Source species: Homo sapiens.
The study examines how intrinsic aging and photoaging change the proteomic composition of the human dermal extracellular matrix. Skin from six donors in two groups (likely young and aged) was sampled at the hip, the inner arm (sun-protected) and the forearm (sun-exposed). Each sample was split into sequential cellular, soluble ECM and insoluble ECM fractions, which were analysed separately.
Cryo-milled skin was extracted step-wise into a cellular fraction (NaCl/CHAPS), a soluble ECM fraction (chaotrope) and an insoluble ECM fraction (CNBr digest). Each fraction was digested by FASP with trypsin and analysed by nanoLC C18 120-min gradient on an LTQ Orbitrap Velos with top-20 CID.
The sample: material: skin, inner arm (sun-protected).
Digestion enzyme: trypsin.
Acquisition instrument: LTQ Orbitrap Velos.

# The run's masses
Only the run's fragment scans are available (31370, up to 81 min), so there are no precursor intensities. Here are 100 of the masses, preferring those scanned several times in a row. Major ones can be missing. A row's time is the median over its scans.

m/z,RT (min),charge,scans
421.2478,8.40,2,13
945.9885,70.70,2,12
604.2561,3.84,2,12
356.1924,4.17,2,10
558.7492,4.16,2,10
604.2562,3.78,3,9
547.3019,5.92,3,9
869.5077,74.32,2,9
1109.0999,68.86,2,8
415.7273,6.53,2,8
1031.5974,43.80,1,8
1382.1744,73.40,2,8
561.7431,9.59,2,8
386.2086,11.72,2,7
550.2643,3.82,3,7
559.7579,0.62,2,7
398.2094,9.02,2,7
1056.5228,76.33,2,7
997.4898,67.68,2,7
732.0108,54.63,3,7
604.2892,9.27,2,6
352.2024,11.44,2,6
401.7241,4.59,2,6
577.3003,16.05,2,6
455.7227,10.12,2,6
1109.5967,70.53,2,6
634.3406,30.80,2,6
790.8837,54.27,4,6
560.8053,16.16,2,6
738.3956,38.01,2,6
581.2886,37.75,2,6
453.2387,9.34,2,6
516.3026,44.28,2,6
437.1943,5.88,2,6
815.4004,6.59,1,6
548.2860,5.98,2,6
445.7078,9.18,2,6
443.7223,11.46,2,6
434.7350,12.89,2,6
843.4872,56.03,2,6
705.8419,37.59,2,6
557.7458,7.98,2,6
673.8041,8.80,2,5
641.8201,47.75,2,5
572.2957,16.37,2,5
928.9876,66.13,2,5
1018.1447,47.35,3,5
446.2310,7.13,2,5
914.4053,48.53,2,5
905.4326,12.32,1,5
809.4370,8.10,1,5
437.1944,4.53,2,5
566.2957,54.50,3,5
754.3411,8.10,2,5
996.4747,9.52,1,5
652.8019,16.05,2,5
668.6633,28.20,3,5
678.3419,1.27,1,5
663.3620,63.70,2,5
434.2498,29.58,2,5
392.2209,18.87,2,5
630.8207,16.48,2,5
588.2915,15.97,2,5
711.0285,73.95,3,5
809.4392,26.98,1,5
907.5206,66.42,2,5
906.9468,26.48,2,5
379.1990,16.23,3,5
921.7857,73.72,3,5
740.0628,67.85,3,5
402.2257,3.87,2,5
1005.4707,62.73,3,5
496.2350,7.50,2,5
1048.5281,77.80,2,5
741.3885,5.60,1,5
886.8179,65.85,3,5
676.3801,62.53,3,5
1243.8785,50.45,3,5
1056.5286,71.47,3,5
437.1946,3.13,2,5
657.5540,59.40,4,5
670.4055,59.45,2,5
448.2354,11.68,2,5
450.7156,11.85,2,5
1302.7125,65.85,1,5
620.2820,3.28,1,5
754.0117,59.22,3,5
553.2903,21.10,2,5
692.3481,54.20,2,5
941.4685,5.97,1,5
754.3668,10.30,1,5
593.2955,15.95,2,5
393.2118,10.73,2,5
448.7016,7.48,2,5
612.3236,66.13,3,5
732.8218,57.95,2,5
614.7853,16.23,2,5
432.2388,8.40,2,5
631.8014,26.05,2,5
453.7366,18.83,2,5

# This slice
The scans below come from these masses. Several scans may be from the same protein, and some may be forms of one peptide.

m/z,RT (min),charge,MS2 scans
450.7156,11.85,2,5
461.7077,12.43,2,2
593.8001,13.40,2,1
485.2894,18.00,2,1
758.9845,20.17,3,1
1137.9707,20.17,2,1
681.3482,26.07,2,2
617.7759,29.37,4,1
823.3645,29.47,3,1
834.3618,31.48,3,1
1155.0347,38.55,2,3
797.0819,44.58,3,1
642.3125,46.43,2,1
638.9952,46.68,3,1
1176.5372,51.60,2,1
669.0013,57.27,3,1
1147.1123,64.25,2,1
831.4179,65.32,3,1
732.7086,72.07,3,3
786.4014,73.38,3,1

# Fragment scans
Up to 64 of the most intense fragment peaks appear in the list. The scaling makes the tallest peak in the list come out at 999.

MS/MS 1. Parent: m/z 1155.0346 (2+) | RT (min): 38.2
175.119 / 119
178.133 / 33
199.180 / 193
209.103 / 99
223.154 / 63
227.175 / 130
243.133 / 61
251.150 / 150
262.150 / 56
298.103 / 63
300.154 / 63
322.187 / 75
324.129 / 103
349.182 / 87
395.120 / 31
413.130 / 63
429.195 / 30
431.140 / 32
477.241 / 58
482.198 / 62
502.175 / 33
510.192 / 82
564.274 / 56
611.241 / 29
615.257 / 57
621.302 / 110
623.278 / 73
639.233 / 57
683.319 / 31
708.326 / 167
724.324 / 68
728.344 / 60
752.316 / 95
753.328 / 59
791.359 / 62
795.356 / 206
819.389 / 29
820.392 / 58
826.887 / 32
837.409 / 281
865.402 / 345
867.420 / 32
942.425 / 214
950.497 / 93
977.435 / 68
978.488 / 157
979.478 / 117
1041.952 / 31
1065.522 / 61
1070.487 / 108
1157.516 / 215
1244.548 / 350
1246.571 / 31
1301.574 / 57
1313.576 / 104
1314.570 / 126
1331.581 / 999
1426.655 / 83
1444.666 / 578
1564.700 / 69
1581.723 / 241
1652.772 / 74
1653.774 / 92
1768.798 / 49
Fragment assignments: 1331.581: y13, 1444.666: y14, 1244.548: y12, 865.402: b8, 837.409: a8, 1581.723: y15, 1157.516: y11, 942.425: y9, 795.356: y8, 199.180: a2, 708.326: y7, 978.488: b9, 251.150: int. HL, 227.175: b2, 1314.570: y13-H2O iso1, 175.119: y1, 621.302: y6, 1070.487: y10, 1313.576: y13-H2O, 324.129: int. DAH, 209.103: int. AH, 950.497: a9, 1653.774: y16 iso1, 349.182: y3, 1426.655: y14-H2O, 322.187: int. AHL, 1652.772: y16, 1564.700: y15-NH3, 977.435: y19++, 223.154: int. HL-CO, 300.154: int. LEG, 791.359: y15++, 1065.522: b10, 243.133: int. LE, 728.344: b7, 477.241: y4, 564.274: y5, 262.150: y2, 431.140: int. EGED, 826.887: y16++, 1041.952: y20++, 429.195: int. LEGE
Sequence: LLEGEDAHLSSSQFSSGSQSSR
Assignment confidence: 0.99

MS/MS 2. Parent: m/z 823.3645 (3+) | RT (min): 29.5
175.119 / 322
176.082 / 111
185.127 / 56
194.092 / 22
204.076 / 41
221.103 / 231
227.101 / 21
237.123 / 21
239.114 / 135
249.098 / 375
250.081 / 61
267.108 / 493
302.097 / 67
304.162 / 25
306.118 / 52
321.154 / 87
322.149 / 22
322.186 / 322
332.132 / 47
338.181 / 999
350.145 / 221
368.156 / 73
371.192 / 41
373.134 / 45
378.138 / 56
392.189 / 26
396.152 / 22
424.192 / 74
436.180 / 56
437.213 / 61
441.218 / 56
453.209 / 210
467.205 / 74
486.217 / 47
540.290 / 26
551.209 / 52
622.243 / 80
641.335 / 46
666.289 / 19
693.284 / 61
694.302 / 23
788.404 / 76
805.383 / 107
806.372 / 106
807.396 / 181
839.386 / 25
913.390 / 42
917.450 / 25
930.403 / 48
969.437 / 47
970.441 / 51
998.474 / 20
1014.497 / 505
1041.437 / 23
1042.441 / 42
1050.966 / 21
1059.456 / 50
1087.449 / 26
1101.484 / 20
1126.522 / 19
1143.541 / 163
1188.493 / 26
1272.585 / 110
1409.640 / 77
Fragment assignments: 338.181: int. TVH, 1014.497: y8, 267.108: b2, 249.098: b2-H2O, 175.119: y1, 350.145: b3-H2O, 1143.541: y9, 239.114: a2, 1272.585: y10, 1409.640: y11, 788.404: y6, 424.192: y3-NH3, 368.156: b3, 378.138: int. HEE-H2O, 441.218: y3, 1059.456: b10, 969.437: y17++, 641.335: y5, 540.290: y4, 917.450: y7, 304.162: y2, 1041.437: b10-H2O, 396.152: int. HEE, 1050.966: y18++, 227.101: int. EP, 1101.484: y19++, 1126.522: y9-NH3
Sequence: EHTYGQAGSQHEEPEFTVHER
Assignment confidence: 0.99

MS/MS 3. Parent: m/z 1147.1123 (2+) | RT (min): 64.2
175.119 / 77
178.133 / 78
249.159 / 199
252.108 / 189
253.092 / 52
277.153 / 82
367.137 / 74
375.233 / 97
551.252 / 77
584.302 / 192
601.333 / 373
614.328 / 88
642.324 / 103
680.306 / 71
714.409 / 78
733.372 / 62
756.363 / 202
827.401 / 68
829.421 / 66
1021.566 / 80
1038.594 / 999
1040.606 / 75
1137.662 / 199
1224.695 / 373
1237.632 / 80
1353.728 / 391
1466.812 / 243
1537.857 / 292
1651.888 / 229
Fragment assignments: 1038.594: y9, 1353.728: y12, 601.333: y5, 1224.695: y11, 1537.857: y14, 1466.812: y13, 1651.888: y15, 756.363: b6, 1137.662: y10, 249.159: a2, 584.302: y5-NH3, 252.108: int. HN, 642.324: b5, 375.233: y3, 614.328: a5, 277.153: b2, 1237.632: b11-H2O, 1021.566: y9-NH3, 714.409: y6, 175.119: y1, 367.137: int. DHN, 827.401: b7, 253.092: int. DH
Sequence: LYLDHNALESVPLNLPESLR
Assignment confidence: 0.99

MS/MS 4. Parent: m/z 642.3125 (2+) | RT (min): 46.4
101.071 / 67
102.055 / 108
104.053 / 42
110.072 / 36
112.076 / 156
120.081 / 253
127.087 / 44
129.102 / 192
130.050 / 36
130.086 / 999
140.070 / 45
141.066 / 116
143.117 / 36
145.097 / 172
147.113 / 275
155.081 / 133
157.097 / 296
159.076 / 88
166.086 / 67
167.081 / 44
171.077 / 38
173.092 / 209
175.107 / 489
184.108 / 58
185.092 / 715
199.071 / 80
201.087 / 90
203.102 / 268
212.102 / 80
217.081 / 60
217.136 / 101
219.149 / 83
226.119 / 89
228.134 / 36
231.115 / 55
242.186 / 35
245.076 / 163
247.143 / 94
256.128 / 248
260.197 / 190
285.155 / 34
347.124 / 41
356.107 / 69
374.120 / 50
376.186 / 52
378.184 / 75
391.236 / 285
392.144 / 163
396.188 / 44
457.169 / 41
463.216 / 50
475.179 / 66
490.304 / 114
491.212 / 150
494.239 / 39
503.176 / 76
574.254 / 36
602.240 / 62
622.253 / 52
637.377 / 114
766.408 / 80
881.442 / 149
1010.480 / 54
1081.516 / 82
Fragment assignments: 130.086: y1-NH3, 185.092: b2-H2O, 175.107: a2, 391.236: y3, 147.113: y1, 203.102: b2, 120.081: immonium F, 256.128: b3-H2O, 173.092: int. TA, 129.102: y1-H2O, 260.197: y2, 145.097: int. TA-CO, 392.144: int. N(+0.98)EF, 245.076: int. EN(+0.98), 491.212: int. N(+0.98)EFV, 881.442: y7, 155.081: int. TA-H2O, 490.304: y4, 637.377: y5, 102.055: immonium E, 247.143: int. FV, 201.087: int. AE, 219.149: int. FV-CO, 1081.516: y9, 766.408: y6, 378.184: int. FVM, 356.107: int. EN(+0.98)E-H2O, 217.081: int. EN(+0.98)-CO, 231.115: int. VM, 1010.480: y8, 376.186: int. EFV, 374.120: int. EN(+0.98)E, 104.053: immonium M, 242.186: y2-H2O
Sequence: TTAEN(+0.98)EFVMLK
Assignment confidence: 0.99

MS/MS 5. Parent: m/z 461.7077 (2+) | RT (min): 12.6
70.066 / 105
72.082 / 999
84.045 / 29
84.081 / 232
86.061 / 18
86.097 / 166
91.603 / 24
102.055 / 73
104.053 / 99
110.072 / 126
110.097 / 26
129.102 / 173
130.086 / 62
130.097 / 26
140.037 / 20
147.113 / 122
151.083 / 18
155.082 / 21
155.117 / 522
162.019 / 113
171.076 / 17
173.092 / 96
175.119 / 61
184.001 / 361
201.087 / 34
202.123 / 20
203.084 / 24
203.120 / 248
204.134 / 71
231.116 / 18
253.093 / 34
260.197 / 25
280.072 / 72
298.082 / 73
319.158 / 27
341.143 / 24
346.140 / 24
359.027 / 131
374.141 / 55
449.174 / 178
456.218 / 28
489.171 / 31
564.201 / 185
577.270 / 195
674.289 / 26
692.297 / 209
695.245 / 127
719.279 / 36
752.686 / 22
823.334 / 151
Fragment assignments: 72.082: immonium V, 203.120: a2, 84.081: immonium K-NH3, 692.297: y6, 577.270: y5, 129.102: y1-H2O, 823.334: y7, 110.072: immonium H, 147.113: y1, 104.053: immonium M, 204.134: y2, 130.086: y1-NH3, 374.141: int. VHD(+21.98), 719.279: b6, 489.171: int. DVHD(+21.98), 674.289: y6-H2O, 346.140: b3, 341.143: y3, 231.116: b2
Sequence: VMDVHDGK, carrying a sodium ion in place of a proton (+21.982 Da) at an undetermined site
Assignment confidence: 0.90

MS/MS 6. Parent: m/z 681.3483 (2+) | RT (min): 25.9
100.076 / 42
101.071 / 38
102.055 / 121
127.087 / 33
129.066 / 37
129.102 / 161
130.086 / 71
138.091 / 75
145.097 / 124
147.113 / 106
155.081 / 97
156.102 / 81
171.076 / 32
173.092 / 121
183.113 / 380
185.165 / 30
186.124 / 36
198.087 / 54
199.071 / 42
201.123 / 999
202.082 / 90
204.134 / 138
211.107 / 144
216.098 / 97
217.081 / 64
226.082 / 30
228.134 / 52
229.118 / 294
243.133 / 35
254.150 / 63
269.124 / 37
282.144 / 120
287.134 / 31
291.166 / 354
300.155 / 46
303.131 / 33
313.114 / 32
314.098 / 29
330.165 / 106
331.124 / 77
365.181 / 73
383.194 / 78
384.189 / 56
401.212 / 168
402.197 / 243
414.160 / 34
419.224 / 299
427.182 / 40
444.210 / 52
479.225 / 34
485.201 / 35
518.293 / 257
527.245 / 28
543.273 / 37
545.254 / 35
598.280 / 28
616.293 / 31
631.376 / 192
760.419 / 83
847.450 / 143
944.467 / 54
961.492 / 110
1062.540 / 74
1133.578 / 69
Fragment assignments: 201.123: a2, 291.166: y3, 419.224: y4, 229.118: b2, 518.293: y5, 402.197: y4-NH3, 631.376: y6, 401.212: y4-H2O, 129.102: y1-H2O, 211.107: b2-H2O, 847.450: y8, 204.134: y2, 145.097: int. AT-CO, 173.092: int. AT, 102.055: a1, 282.144: b3-H2O, 961.492: y9, 147.113: y1, 330.165: int. SEL, 216.098: int. TN, 155.081: int. AT-H2O, 202.082: int. NS, 760.419: y7, 383.194: b4-H2O, 331.124: int. NSE, 1062.540: y10, 130.086: y1-NH3, 1133.578: y11, 217.081: int. SE, 198.087: int. TN-H2O, 944.467: y9-NH3, 228.134: int. VQ, 444.210: int. NSEL, 300.155: b3, 199.071: int. SE-H2O, 101.071: immonium Q, 269.124: int. ATN-H2O, 186.124: y2-H2O, 243.133: int. EL, 303.131: int. TNS, 313.114: int. NSE-H2O, 287.134: int. ATN
Sequence: EVATNSELVQSGK
Assignment confidence: 0.99

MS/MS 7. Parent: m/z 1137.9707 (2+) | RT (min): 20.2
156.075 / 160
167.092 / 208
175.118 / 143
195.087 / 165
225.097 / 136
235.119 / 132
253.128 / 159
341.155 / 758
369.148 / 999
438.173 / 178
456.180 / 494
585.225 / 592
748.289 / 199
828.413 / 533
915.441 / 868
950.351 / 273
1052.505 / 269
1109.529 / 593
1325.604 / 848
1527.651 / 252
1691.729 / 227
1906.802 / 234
Fragment assignments: 369.148: b4, 915.441: y8, 1325.604: y12, 341.155: a4, 1109.529: y10, 585.225: b6, 828.413: y7, 456.180: b5, 950.351: b9, 1052.505: y9, 1527.651: y14, 1906.802: y17, 167.092: int. GH-CO, 748.289: b7, 438.173: b5-H2O, 195.087: int. GH, 156.075: y1, 253.128: y2, 225.097: int. HS, 235.119: y2-H2O
Sequence: SSGHSEYSDSEGHSGFSQRPH
Assignment confidence: 0.99

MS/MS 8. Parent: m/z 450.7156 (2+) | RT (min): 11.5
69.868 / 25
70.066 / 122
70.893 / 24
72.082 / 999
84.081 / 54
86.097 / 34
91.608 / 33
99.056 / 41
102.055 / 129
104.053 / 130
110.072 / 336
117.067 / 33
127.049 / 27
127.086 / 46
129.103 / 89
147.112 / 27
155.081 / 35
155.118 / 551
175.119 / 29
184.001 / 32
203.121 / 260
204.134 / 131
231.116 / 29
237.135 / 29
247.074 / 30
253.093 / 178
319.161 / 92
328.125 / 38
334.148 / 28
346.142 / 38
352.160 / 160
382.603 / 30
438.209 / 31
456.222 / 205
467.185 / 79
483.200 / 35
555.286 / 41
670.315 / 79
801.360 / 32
Relative to scan 5, this peptide measures about 21.98 Da lighter. The peaks in common include scan 5's b2, b3, y1 and y2. Moved by the same mass: that scan's y3 to 319.161, y5 to 555.286, y6 to 670.315, y7 to 801.360.
Fragment assignments: 72.082: immonium V, 110.072: immonium H, 203.121: a2, 456.222: y4, 253.093: int. HD, 352.160: int. DVH, 204.134: y2, 104.053: immonium M, 319.161: y3, 129.103: y1-H2O, 670.315: y6, 467.185: int. DVHD, 84.081: immonium K-NH3, 555.286: y5, 346.142: b3, 483.200: int. MDVH, 801.360: y7, 438.209: y4-H2O, 247.074: int. MD, 231.116: b2, 237.135: int. VH, 147.112: y1
Sequence: VMDVHDGK
Assignment confidence: 0.99

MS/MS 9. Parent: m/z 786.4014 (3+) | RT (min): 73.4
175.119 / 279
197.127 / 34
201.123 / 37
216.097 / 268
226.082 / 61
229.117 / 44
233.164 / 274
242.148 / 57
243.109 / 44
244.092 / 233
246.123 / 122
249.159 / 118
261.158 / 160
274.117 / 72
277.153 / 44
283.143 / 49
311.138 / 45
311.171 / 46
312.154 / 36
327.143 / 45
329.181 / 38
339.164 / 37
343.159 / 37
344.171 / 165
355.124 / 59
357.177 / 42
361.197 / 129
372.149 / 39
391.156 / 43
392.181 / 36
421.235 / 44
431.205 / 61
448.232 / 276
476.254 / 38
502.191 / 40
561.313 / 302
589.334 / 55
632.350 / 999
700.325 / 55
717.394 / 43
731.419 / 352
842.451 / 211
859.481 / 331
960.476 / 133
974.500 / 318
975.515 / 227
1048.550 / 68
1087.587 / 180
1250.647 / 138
Fragment assignments: 632.350: y5, 731.419: y6, 859.481: y7, 974.500: y8, 561.313: y4, 175.119: y1, 448.232: y3, 233.164: a2, 216.097: int. SQ, 244.092: int. NE, 842.451: y7-NH3, 1087.587: y9, 344.171: y2-NH3, 261.158: b2, 1250.647: y10, 960.476: b8, 361.197: y2, 246.123: int. SW-CO, 249.159: int. YL-CO, 274.117: int. SW, 431.205: y3-NH3, 226.082: int. NE-H2O, 242.148: int. QL, 589.334: b5, 283.143: int. FY-CO, 311.171: int. ISQ-H2O, 311.138: int. FY, 229.117: int. LD, 421.235: y7-H2O++, 243.109: int. QN, 277.153: int. YL, 717.394: b6, 357.177: int. LDQ, 372.149: int. QNE, 476.254: b4, 329.181: int. ISQ, 343.159: int. DQV, 201.123: int. IS, 392.181: int. YLD
Sequence: FISQLQNEFYLDQVALSWR
Assignment confidence: 0.99

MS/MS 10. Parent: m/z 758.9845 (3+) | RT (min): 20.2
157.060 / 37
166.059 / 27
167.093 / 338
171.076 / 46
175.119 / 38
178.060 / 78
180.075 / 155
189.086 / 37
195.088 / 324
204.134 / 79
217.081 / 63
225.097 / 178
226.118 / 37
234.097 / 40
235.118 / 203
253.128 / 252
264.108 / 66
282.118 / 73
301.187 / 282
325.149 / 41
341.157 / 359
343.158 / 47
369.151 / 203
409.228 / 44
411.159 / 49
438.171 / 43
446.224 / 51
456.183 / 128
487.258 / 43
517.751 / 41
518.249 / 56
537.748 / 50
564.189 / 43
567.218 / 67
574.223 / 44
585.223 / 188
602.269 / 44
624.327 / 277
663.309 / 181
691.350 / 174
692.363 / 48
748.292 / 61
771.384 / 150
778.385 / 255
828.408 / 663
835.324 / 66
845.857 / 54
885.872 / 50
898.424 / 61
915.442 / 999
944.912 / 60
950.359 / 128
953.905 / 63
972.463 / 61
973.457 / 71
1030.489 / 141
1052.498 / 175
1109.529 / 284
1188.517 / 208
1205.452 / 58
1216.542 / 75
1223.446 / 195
The same neutral mass as scan 7, at another charge and at about the same time. The peaks in common include that scan's b6, b7, b9, y2, y7, y8, y9 and y10.
Fragment assignments: 915.442: y8, 828.408: y7, 341.157: a4, 167.093: int. GH-CO, 195.088: int. GH, 1109.529: y10, 624.327: y5, 253.128: y2, 235.118: y2-H2O, 369.151: b4, 1223.446: b12, 585.223: b6, 663.309: y12++, 225.097: int. HS, 1052.498: y9, 771.384: y6, 456.183: b5, 950.359: b9, 282.118: int. SGH, 567.218: b6-H2O, 264.108: int. SGH-H2O, 835.324: b8, 953.905: y17++, 217.081: int. SE, 898.424: y8-NH3, 748.292: b7, 944.912: y17-H2O++, 1205.452: b12-H2O, 518.249: y9-NH3++, 845.857: y15++, 411.159: int. GHSE, 409.228: y3, 438.171: b5-H2O, 517.751: y9-H2O++, 157.060: b2-H2O, 189.086: int. SE-CO
Sequence: SSGHSEYSDSEGHSGFSQRPH
Assignment confidence: 0.99

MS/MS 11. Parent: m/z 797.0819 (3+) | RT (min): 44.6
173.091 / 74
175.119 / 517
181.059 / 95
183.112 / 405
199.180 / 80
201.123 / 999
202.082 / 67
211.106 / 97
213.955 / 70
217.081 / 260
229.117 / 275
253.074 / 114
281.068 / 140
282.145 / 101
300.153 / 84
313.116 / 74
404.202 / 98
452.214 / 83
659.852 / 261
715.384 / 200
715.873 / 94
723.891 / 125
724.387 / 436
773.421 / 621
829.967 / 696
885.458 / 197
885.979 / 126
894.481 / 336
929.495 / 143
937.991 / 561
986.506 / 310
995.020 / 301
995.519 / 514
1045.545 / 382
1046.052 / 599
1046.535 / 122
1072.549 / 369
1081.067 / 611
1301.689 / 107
Fragment assignments: 201.123: a2, 829.967: y14++, 773.421: y13++, 1081.067: y19++, 1046.052: y18++ iso1, 937.991: y16++, 175.119: y1, 995.519: y17++ iso1, 1045.545: y18++, 1072.549: y19-NH3++, 894.481: y15++, 986.506: y17-NH3++, 995.020: y17++, 229.117: b2, 659.852: y11++, 217.081: int. SE, 715.384: y12-NH3++, 929.495: y16-NH3++, 885.979: y15-NH3++, 723.891: y12++, 1301.689: y11-NH3, 282.145: b3-H2O, 211.106: b2-H2O, 300.153: b3, 173.091: int. AT, 202.082: int. NS
Sequence: EVATNSELVQSGK(+57.02)SEISELRR
Assignment confidence: 0.70

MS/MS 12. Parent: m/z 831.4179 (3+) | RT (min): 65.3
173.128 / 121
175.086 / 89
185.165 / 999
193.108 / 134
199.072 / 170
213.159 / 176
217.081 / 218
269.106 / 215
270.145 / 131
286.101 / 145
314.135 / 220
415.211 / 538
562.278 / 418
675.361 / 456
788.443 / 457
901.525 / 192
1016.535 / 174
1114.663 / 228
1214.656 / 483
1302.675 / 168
Fragment assignments: 185.165: a2, 415.211: y3, 1214.656: y10, 788.443: y6, 675.361: y5, 562.278: y4, 314.135: int. PTD, 217.081: int. DT, 269.106: int. HM, 901.525: y7, 213.159: b2, 199.072: int. DT-H2O
Sequence: VLDTSESVTMQSPTDILLFHMK
Assignment confidence: 0.90

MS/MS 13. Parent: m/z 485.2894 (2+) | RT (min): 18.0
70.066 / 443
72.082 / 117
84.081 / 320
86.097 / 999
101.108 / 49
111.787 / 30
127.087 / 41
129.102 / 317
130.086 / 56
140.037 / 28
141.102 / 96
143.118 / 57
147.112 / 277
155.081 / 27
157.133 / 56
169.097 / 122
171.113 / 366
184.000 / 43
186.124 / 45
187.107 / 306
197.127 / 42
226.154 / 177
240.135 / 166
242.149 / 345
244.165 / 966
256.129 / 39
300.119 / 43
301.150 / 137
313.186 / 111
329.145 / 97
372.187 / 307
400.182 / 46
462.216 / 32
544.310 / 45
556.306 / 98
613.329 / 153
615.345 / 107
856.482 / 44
Fragment assignments: 86.097: immonium L/I, 244.165: y2, 70.066: immonium P, 171.113: b2, 242.149: b3, 84.081: immonium K-NH3, 129.102: y1-H2O, 372.187: int. AK(+57.02)D, 147.112: y1, 226.154: y2-H2O, 301.150: int. K(+57.02)D, 313.186: int. GAIA, 615.345: y5, 143.118: a2, 130.086: y1-NH3, 101.108: immonium K, 544.310: y4, 856.482: y8
Sequence: LGAIAK(+57.02)DPK
Assignment confidence: 0.70

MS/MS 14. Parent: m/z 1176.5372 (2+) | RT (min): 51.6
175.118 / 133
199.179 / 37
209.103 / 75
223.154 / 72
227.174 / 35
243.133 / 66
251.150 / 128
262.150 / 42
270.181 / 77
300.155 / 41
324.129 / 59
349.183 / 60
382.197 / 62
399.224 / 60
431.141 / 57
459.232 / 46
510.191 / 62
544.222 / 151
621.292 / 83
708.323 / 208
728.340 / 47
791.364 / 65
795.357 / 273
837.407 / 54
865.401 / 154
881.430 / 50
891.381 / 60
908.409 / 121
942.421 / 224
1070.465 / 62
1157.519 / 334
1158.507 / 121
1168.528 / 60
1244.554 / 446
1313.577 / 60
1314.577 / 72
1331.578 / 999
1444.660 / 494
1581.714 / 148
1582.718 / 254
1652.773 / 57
Relative to scan 1, this peptide measures about 43.01 Da heavier. Shared peaks include scan 1's y10, y11, y12, y13, y14, y15, y15++ and y16. Moved by the same mass: that scan's b2 to 270.181, b8 to 908.409.
Fragment assignments: 1331.578: y13, 1444.660: y14, 1244.554: y12, 1157.519: y11, 795.357: y8, 1582.718: y15 iso1, 942.421: y9, 708.323: y7, 1581.714: y15, 175.118: y1, 251.150: int. HL, 908.409: b8, 621.292: y6, 270.181: b2, 209.103: int. AH, 1314.577: y13-H2O iso1, 223.154: int. HL-CO, 243.133: int. LE, 791.364: y15++, 1070.465: y10, 1313.577: y13-H2O, 349.183: y3, 399.224: b3, 324.129: int. DAH, 431.141: int. EGED, 1652.773: y16, 459.232: y4-H2O, 262.150: y2, 300.155: int. LEG
Sequence: (+43.01)-LLEGEDAHLSSSQFSSGSQSSR
Assignment confidence: 0.85

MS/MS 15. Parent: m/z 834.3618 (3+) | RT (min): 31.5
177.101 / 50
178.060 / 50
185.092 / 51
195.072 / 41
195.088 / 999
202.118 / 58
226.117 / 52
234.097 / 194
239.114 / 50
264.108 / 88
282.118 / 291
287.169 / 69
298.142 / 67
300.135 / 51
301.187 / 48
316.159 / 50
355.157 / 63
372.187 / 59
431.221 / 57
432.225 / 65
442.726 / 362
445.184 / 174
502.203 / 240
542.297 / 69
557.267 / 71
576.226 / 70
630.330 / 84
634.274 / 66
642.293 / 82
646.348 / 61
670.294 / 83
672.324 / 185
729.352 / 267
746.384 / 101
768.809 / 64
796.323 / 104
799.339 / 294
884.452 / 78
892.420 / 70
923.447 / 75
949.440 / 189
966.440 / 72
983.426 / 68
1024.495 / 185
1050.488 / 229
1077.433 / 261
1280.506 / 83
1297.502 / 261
Fragment assignments: 195.088: b2, 799.339: b8, 282.118: b3, 1077.433: b10, 1297.502: b12, 502.203: b5, 445.184: b4, 264.108: b3-H2O, 670.294: b7, 576.226: int. PAEYD, 298.142: int. PAE, 226.117: int. GPA, 185.092: int. PS, 300.135: b6++, 239.114: int. HT
Sequence: HGSYGPAEYDYGHTGYGPSGGSRK selected as M+1
Assignment confidence: 0.75

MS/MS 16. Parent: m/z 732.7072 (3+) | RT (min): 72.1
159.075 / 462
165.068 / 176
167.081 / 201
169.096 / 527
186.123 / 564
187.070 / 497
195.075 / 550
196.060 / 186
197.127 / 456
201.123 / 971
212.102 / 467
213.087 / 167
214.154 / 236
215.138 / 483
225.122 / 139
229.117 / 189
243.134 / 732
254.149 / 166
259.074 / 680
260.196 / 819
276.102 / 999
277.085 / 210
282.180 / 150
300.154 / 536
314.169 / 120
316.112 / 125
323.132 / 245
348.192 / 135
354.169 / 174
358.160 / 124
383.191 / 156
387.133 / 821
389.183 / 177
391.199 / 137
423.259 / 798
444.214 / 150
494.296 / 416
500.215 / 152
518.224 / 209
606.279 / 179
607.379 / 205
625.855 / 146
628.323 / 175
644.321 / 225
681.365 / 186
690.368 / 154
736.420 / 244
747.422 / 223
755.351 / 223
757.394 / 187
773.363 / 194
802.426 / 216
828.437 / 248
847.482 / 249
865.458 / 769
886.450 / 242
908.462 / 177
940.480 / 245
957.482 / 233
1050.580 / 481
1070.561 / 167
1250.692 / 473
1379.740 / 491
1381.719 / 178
Fragment assignments: 260.196: y2, 423.259: y3, 865.458: y7, 300.154: b3, 187.070: b2, 1379.740: y11, 1050.580: y8, 1250.692: y10, 159.075: a2, 494.296: y4, 940.480: y15-NH3++, 736.420: y6, 802.426: y13-NH3++, 518.224: int. LEM(+15.99)Q, 607.379: y5, 681.365: y11-H2O++, 389.183: int. M(+15.99)QI, 690.368: y11++, 625.855: y10++, 348.192: int. LAY, 358.160: int. DLE, 314.169: int. ELA
Sequence: ADLEM(+15.99)QIESLK(+57.02)EELAYLK
Assignment confidence: 0.90

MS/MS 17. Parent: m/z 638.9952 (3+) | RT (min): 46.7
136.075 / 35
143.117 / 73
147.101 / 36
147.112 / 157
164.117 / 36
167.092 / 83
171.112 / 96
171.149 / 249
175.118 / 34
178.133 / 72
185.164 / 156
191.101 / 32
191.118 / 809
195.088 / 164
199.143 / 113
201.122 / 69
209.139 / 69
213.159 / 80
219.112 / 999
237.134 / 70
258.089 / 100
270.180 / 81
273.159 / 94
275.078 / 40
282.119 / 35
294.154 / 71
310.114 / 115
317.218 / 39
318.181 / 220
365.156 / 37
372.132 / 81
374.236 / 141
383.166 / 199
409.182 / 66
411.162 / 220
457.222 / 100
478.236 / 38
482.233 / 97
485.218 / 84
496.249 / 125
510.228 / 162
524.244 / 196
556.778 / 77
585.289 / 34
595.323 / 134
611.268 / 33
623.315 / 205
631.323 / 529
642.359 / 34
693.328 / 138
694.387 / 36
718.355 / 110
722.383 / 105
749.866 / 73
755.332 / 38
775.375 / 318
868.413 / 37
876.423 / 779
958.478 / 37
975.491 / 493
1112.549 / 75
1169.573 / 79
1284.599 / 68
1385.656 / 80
Fragment assignments: 219.112: b2, 191.118: a2, 876.423: y9, 631.323: y6, 975.491: y10, 775.375: y8, 171.149: int. VV-CO, 411.162: int. TDGH, 318.181: b3, 195.088: int. GH, 147.112: y1, 185.164: int. VI-CO, 374.236: y4, 693.328: y14++, 310.114: int. DGH, 199.143: int. VV, 718.355: y7, 258.089: int. PC(+57.02), 171.112: int. AV, 485.218: int. PC(+57.02)GGI, 167.092: int. GH-CO, 372.132: int. PC(+57.02)GG, 270.180: int. AVV, 1385.656: y14, 213.159: int. VI, 1169.573: y12, 556.778: y11++, 1112.549: y11, 749.866: y15++, 143.117: int. AV-CO, 294.154: int. GHV, 237.134: int. HV, 201.122: int. VT, 209.139: int. HV-CO, 1284.599: y13, 409.182: int. DGHV, 275.078: int. C(+57.02)GG, 317.218: y3, 585.289: y12++
Sequence: FAVVITDGHVTGSPC(+57.02)GGIK
Assignment confidence: 0.99

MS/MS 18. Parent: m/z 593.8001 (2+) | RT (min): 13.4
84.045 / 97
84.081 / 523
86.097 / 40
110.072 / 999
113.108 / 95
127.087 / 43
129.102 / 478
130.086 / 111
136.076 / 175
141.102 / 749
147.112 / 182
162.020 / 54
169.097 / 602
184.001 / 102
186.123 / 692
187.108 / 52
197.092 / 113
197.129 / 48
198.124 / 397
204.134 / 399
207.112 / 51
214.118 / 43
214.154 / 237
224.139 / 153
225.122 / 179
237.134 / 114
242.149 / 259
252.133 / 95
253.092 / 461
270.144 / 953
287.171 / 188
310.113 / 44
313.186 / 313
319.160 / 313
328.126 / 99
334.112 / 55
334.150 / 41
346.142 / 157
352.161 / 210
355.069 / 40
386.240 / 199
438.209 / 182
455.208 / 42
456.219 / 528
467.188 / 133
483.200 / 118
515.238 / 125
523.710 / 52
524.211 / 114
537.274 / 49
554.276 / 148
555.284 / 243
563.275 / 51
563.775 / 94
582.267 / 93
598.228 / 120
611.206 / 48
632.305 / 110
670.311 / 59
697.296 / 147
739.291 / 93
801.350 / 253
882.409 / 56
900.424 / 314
Compared with scan 8, this peptide measures about 286.17 Da heavier. Shared peaks include scan 8's y1, y2, y3, y4, y5, y6 and y7. Shifted by that mass: scan 8's b3 to 632.305 (b5 here).
Fragment assignments: 110.072: immonium H, 270.144: b2-NH3, 186.123: y2-H2O, 456.219: y4, 84.081: immonium K-NH3, 129.102: y1-H2O, 204.134: y2, 900.424: y8, 319.160: y3, 801.350: y7, 555.284: y5, 352.161: int. DVH, 386.240: b3, 287.171: b2, 147.112: y1, 438.209: y4-H2O, 346.142: int. VMD, 467.188: int. DVHD, 483.200: int. MDVH, 130.086: y1-NH3, 632.305: b5, 670.311: y6, 882.409: y8-H2O, 187.108: y2-NH3, 537.274: y5-H2O, 310.113: int. HDG
Sequence: TK(+57.02)VMDVHDGK
Assignment confidence: 0.70

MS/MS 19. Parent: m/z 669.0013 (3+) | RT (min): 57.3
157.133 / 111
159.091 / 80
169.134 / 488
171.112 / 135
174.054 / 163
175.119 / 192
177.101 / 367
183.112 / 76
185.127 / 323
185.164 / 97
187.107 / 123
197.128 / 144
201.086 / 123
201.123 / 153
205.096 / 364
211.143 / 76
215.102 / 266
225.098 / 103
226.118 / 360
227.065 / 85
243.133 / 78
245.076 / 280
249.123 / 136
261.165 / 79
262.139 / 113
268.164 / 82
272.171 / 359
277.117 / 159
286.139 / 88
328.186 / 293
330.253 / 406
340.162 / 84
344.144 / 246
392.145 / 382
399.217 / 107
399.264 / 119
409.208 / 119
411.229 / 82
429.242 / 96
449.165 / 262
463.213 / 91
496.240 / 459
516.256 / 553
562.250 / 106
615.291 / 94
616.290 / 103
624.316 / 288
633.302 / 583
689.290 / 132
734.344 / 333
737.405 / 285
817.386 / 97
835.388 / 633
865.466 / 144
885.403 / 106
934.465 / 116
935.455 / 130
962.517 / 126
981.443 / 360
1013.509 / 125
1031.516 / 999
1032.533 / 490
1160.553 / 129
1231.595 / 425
Fragment assignments: 1031.516: y9, 835.388: y7, 633.302: y5, 516.256: y9++, 496.240: y4, 1231.595: y11, 392.145: int. FED, 734.344: y6, 328.186: int. DVI, 449.165: int. GFED, 344.144: int. EDV, 171.112: b2, 1160.553: y10, 1013.509: y9-H2O, 409.208: y3, 934.465: y8, 262.139: y2, 562.250: b5, 817.386: y7-H2O, 615.291: y5-H2O, 340.162: int. TTH
Sequence: LGFEDVIAEPVTTHSFDK
Assignment confidence: 0.99

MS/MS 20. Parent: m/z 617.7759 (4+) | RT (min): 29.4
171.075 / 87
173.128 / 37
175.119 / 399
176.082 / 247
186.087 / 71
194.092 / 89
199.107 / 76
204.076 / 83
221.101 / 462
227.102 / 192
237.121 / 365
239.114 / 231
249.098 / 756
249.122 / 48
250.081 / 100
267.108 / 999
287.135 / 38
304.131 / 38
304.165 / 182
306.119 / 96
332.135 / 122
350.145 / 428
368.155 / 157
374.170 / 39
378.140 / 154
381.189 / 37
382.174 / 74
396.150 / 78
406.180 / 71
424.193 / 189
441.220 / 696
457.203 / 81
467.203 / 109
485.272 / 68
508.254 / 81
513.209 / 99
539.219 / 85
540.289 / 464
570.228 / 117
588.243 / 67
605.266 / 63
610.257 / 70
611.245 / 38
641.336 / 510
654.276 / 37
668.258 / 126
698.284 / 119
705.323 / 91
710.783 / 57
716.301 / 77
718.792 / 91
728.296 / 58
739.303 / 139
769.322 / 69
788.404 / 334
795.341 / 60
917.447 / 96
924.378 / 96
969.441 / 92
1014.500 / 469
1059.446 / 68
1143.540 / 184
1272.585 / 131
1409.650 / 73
Same neutral mass as scan 2, at another charge and at about the same time. Shared peaks include that scan's y5, y6, y7, y8, y9, y10, y11 and y17++.
Fragment assignments: 267.108: b2, 249.098: b2-H2O, 441.220: y3, 641.336: y5, 1014.500: y8, 540.289: y4, 350.145: b3-H2O, 175.119: y1, 788.404: y6, 239.114: a2, 227.102: int. EP, 424.193: y3-NH3, 1143.540: y9, 304.165: y2, 368.155: b3, 378.140: int. HEE-H2O, 1272.585: y10, 698.284: b6-H2O, 570.228: b5-H2O, 513.209: b4-H2O, 917.447: y7, 969.441: y17++, 718.792: b13-H2O++, 705.323: y11++, 396.150: int. HEE, 716.301: b6, 199.107: int. EP-CO, 1409.650: y11, 186.087: int. GQ, 769.322: b7-H2O, 1059.446: b10, 588.243: b5, 249.122: int. FT, 374.170: int. PEF, 287.135: y2-NH3, 654.276: b12-H2O++
Sequence: EHTYGQAGSQHEEPEFTVHER
Assignment confidence: 0.99

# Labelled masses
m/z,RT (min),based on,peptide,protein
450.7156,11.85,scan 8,VMDVHDGK,KRT14 (or a close relative)
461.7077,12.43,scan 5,VMDVHDGK with a sodium ion in place of a proton (+21.982 Da) (unlocalised),KRT14 (or a close relative)
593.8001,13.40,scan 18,TK(+57.02)VMDVHDGK (uncertain),"KRT14 (or a close relative), if the peptide is right"
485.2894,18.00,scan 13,LGAIAK(+57.02)DPK (uncertain),"COL6A2, if the peptide is right"
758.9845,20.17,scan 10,SSGHSEYSDSEGHSGFSQRPH,FLG2
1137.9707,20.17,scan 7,SSGHSEYSDSEGHSGFSQRPH,FLG2
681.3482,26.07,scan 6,EVATNSELVQSGK,KRT14 (or a close relative)
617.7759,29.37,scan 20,EHTYGQAGSQHEEPEFTVHER,FLG2
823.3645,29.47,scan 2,EHTYGQAGSQHEEPEFTVHER,FLG2
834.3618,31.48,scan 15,HGSYGPAEYDYGHTGYGPSGGSRK selected as M+1 (uncertain),"FLG2, if the peptide is right"
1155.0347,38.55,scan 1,LLEGEDAHLSSSQFSSGSQSSR,KRT14 (or a close relative)
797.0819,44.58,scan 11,EVATNSELVQSGK(+57.02)SEISELRR (uncertain),"KRT14 (or a close relative), if the peptide is right"
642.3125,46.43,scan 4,TTAEN(+0.98)EFVMLK,KRT5 (or a close relative)
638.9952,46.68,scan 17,FAVVITDGHVTGSPC(+57.02)GGIK,COL6A2
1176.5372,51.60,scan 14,(+43.01)-LLEGEDAHLSSSQFSSGSQSSR,KRT14 (or a close relative)
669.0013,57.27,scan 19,LGFEDVIAEPVTTHSFDK,CAV2
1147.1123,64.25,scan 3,LYLDHNALESVPLNLPESLR,OGN
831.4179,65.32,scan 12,VLDTSESVTMQSPTDILLFHMK,COL6A2
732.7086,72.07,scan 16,ADLEM(+15.99)QIESLK(+57.02)EELAYLK,KRT14 (or a close relative)
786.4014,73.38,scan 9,FISQLQNEFYLDQVALSWR,COL6A2

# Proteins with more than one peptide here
- Scans 1, 5, 6, 8, 14 and 16: 4 peptides of Keratin, type I cytoskeletal 14 (KRT14, P02533). These scans cover residues 233-250, 316-328, 418-439 and 452-459 of its 472 residues. 1 of the peptides could also come from a close relative. Scans 11 and 18 may belong here too.
- Scans 2, 7, 10 and 20: 2 peptides of Filaggrin-2 (FLG2, Q5D862). These scans cover residues 1596-1616 and 1800-1820 of its 2391 residues. Scan 15 may belong here too.
- Scans 9, 12 and 17: 3 peptides of Collagen alpha-2(VI) chain (COL6A2, P12110). These scans cover residues 50-71, 77-95 and 156-174 of its 1019 residues. Scan 13 may belong here too.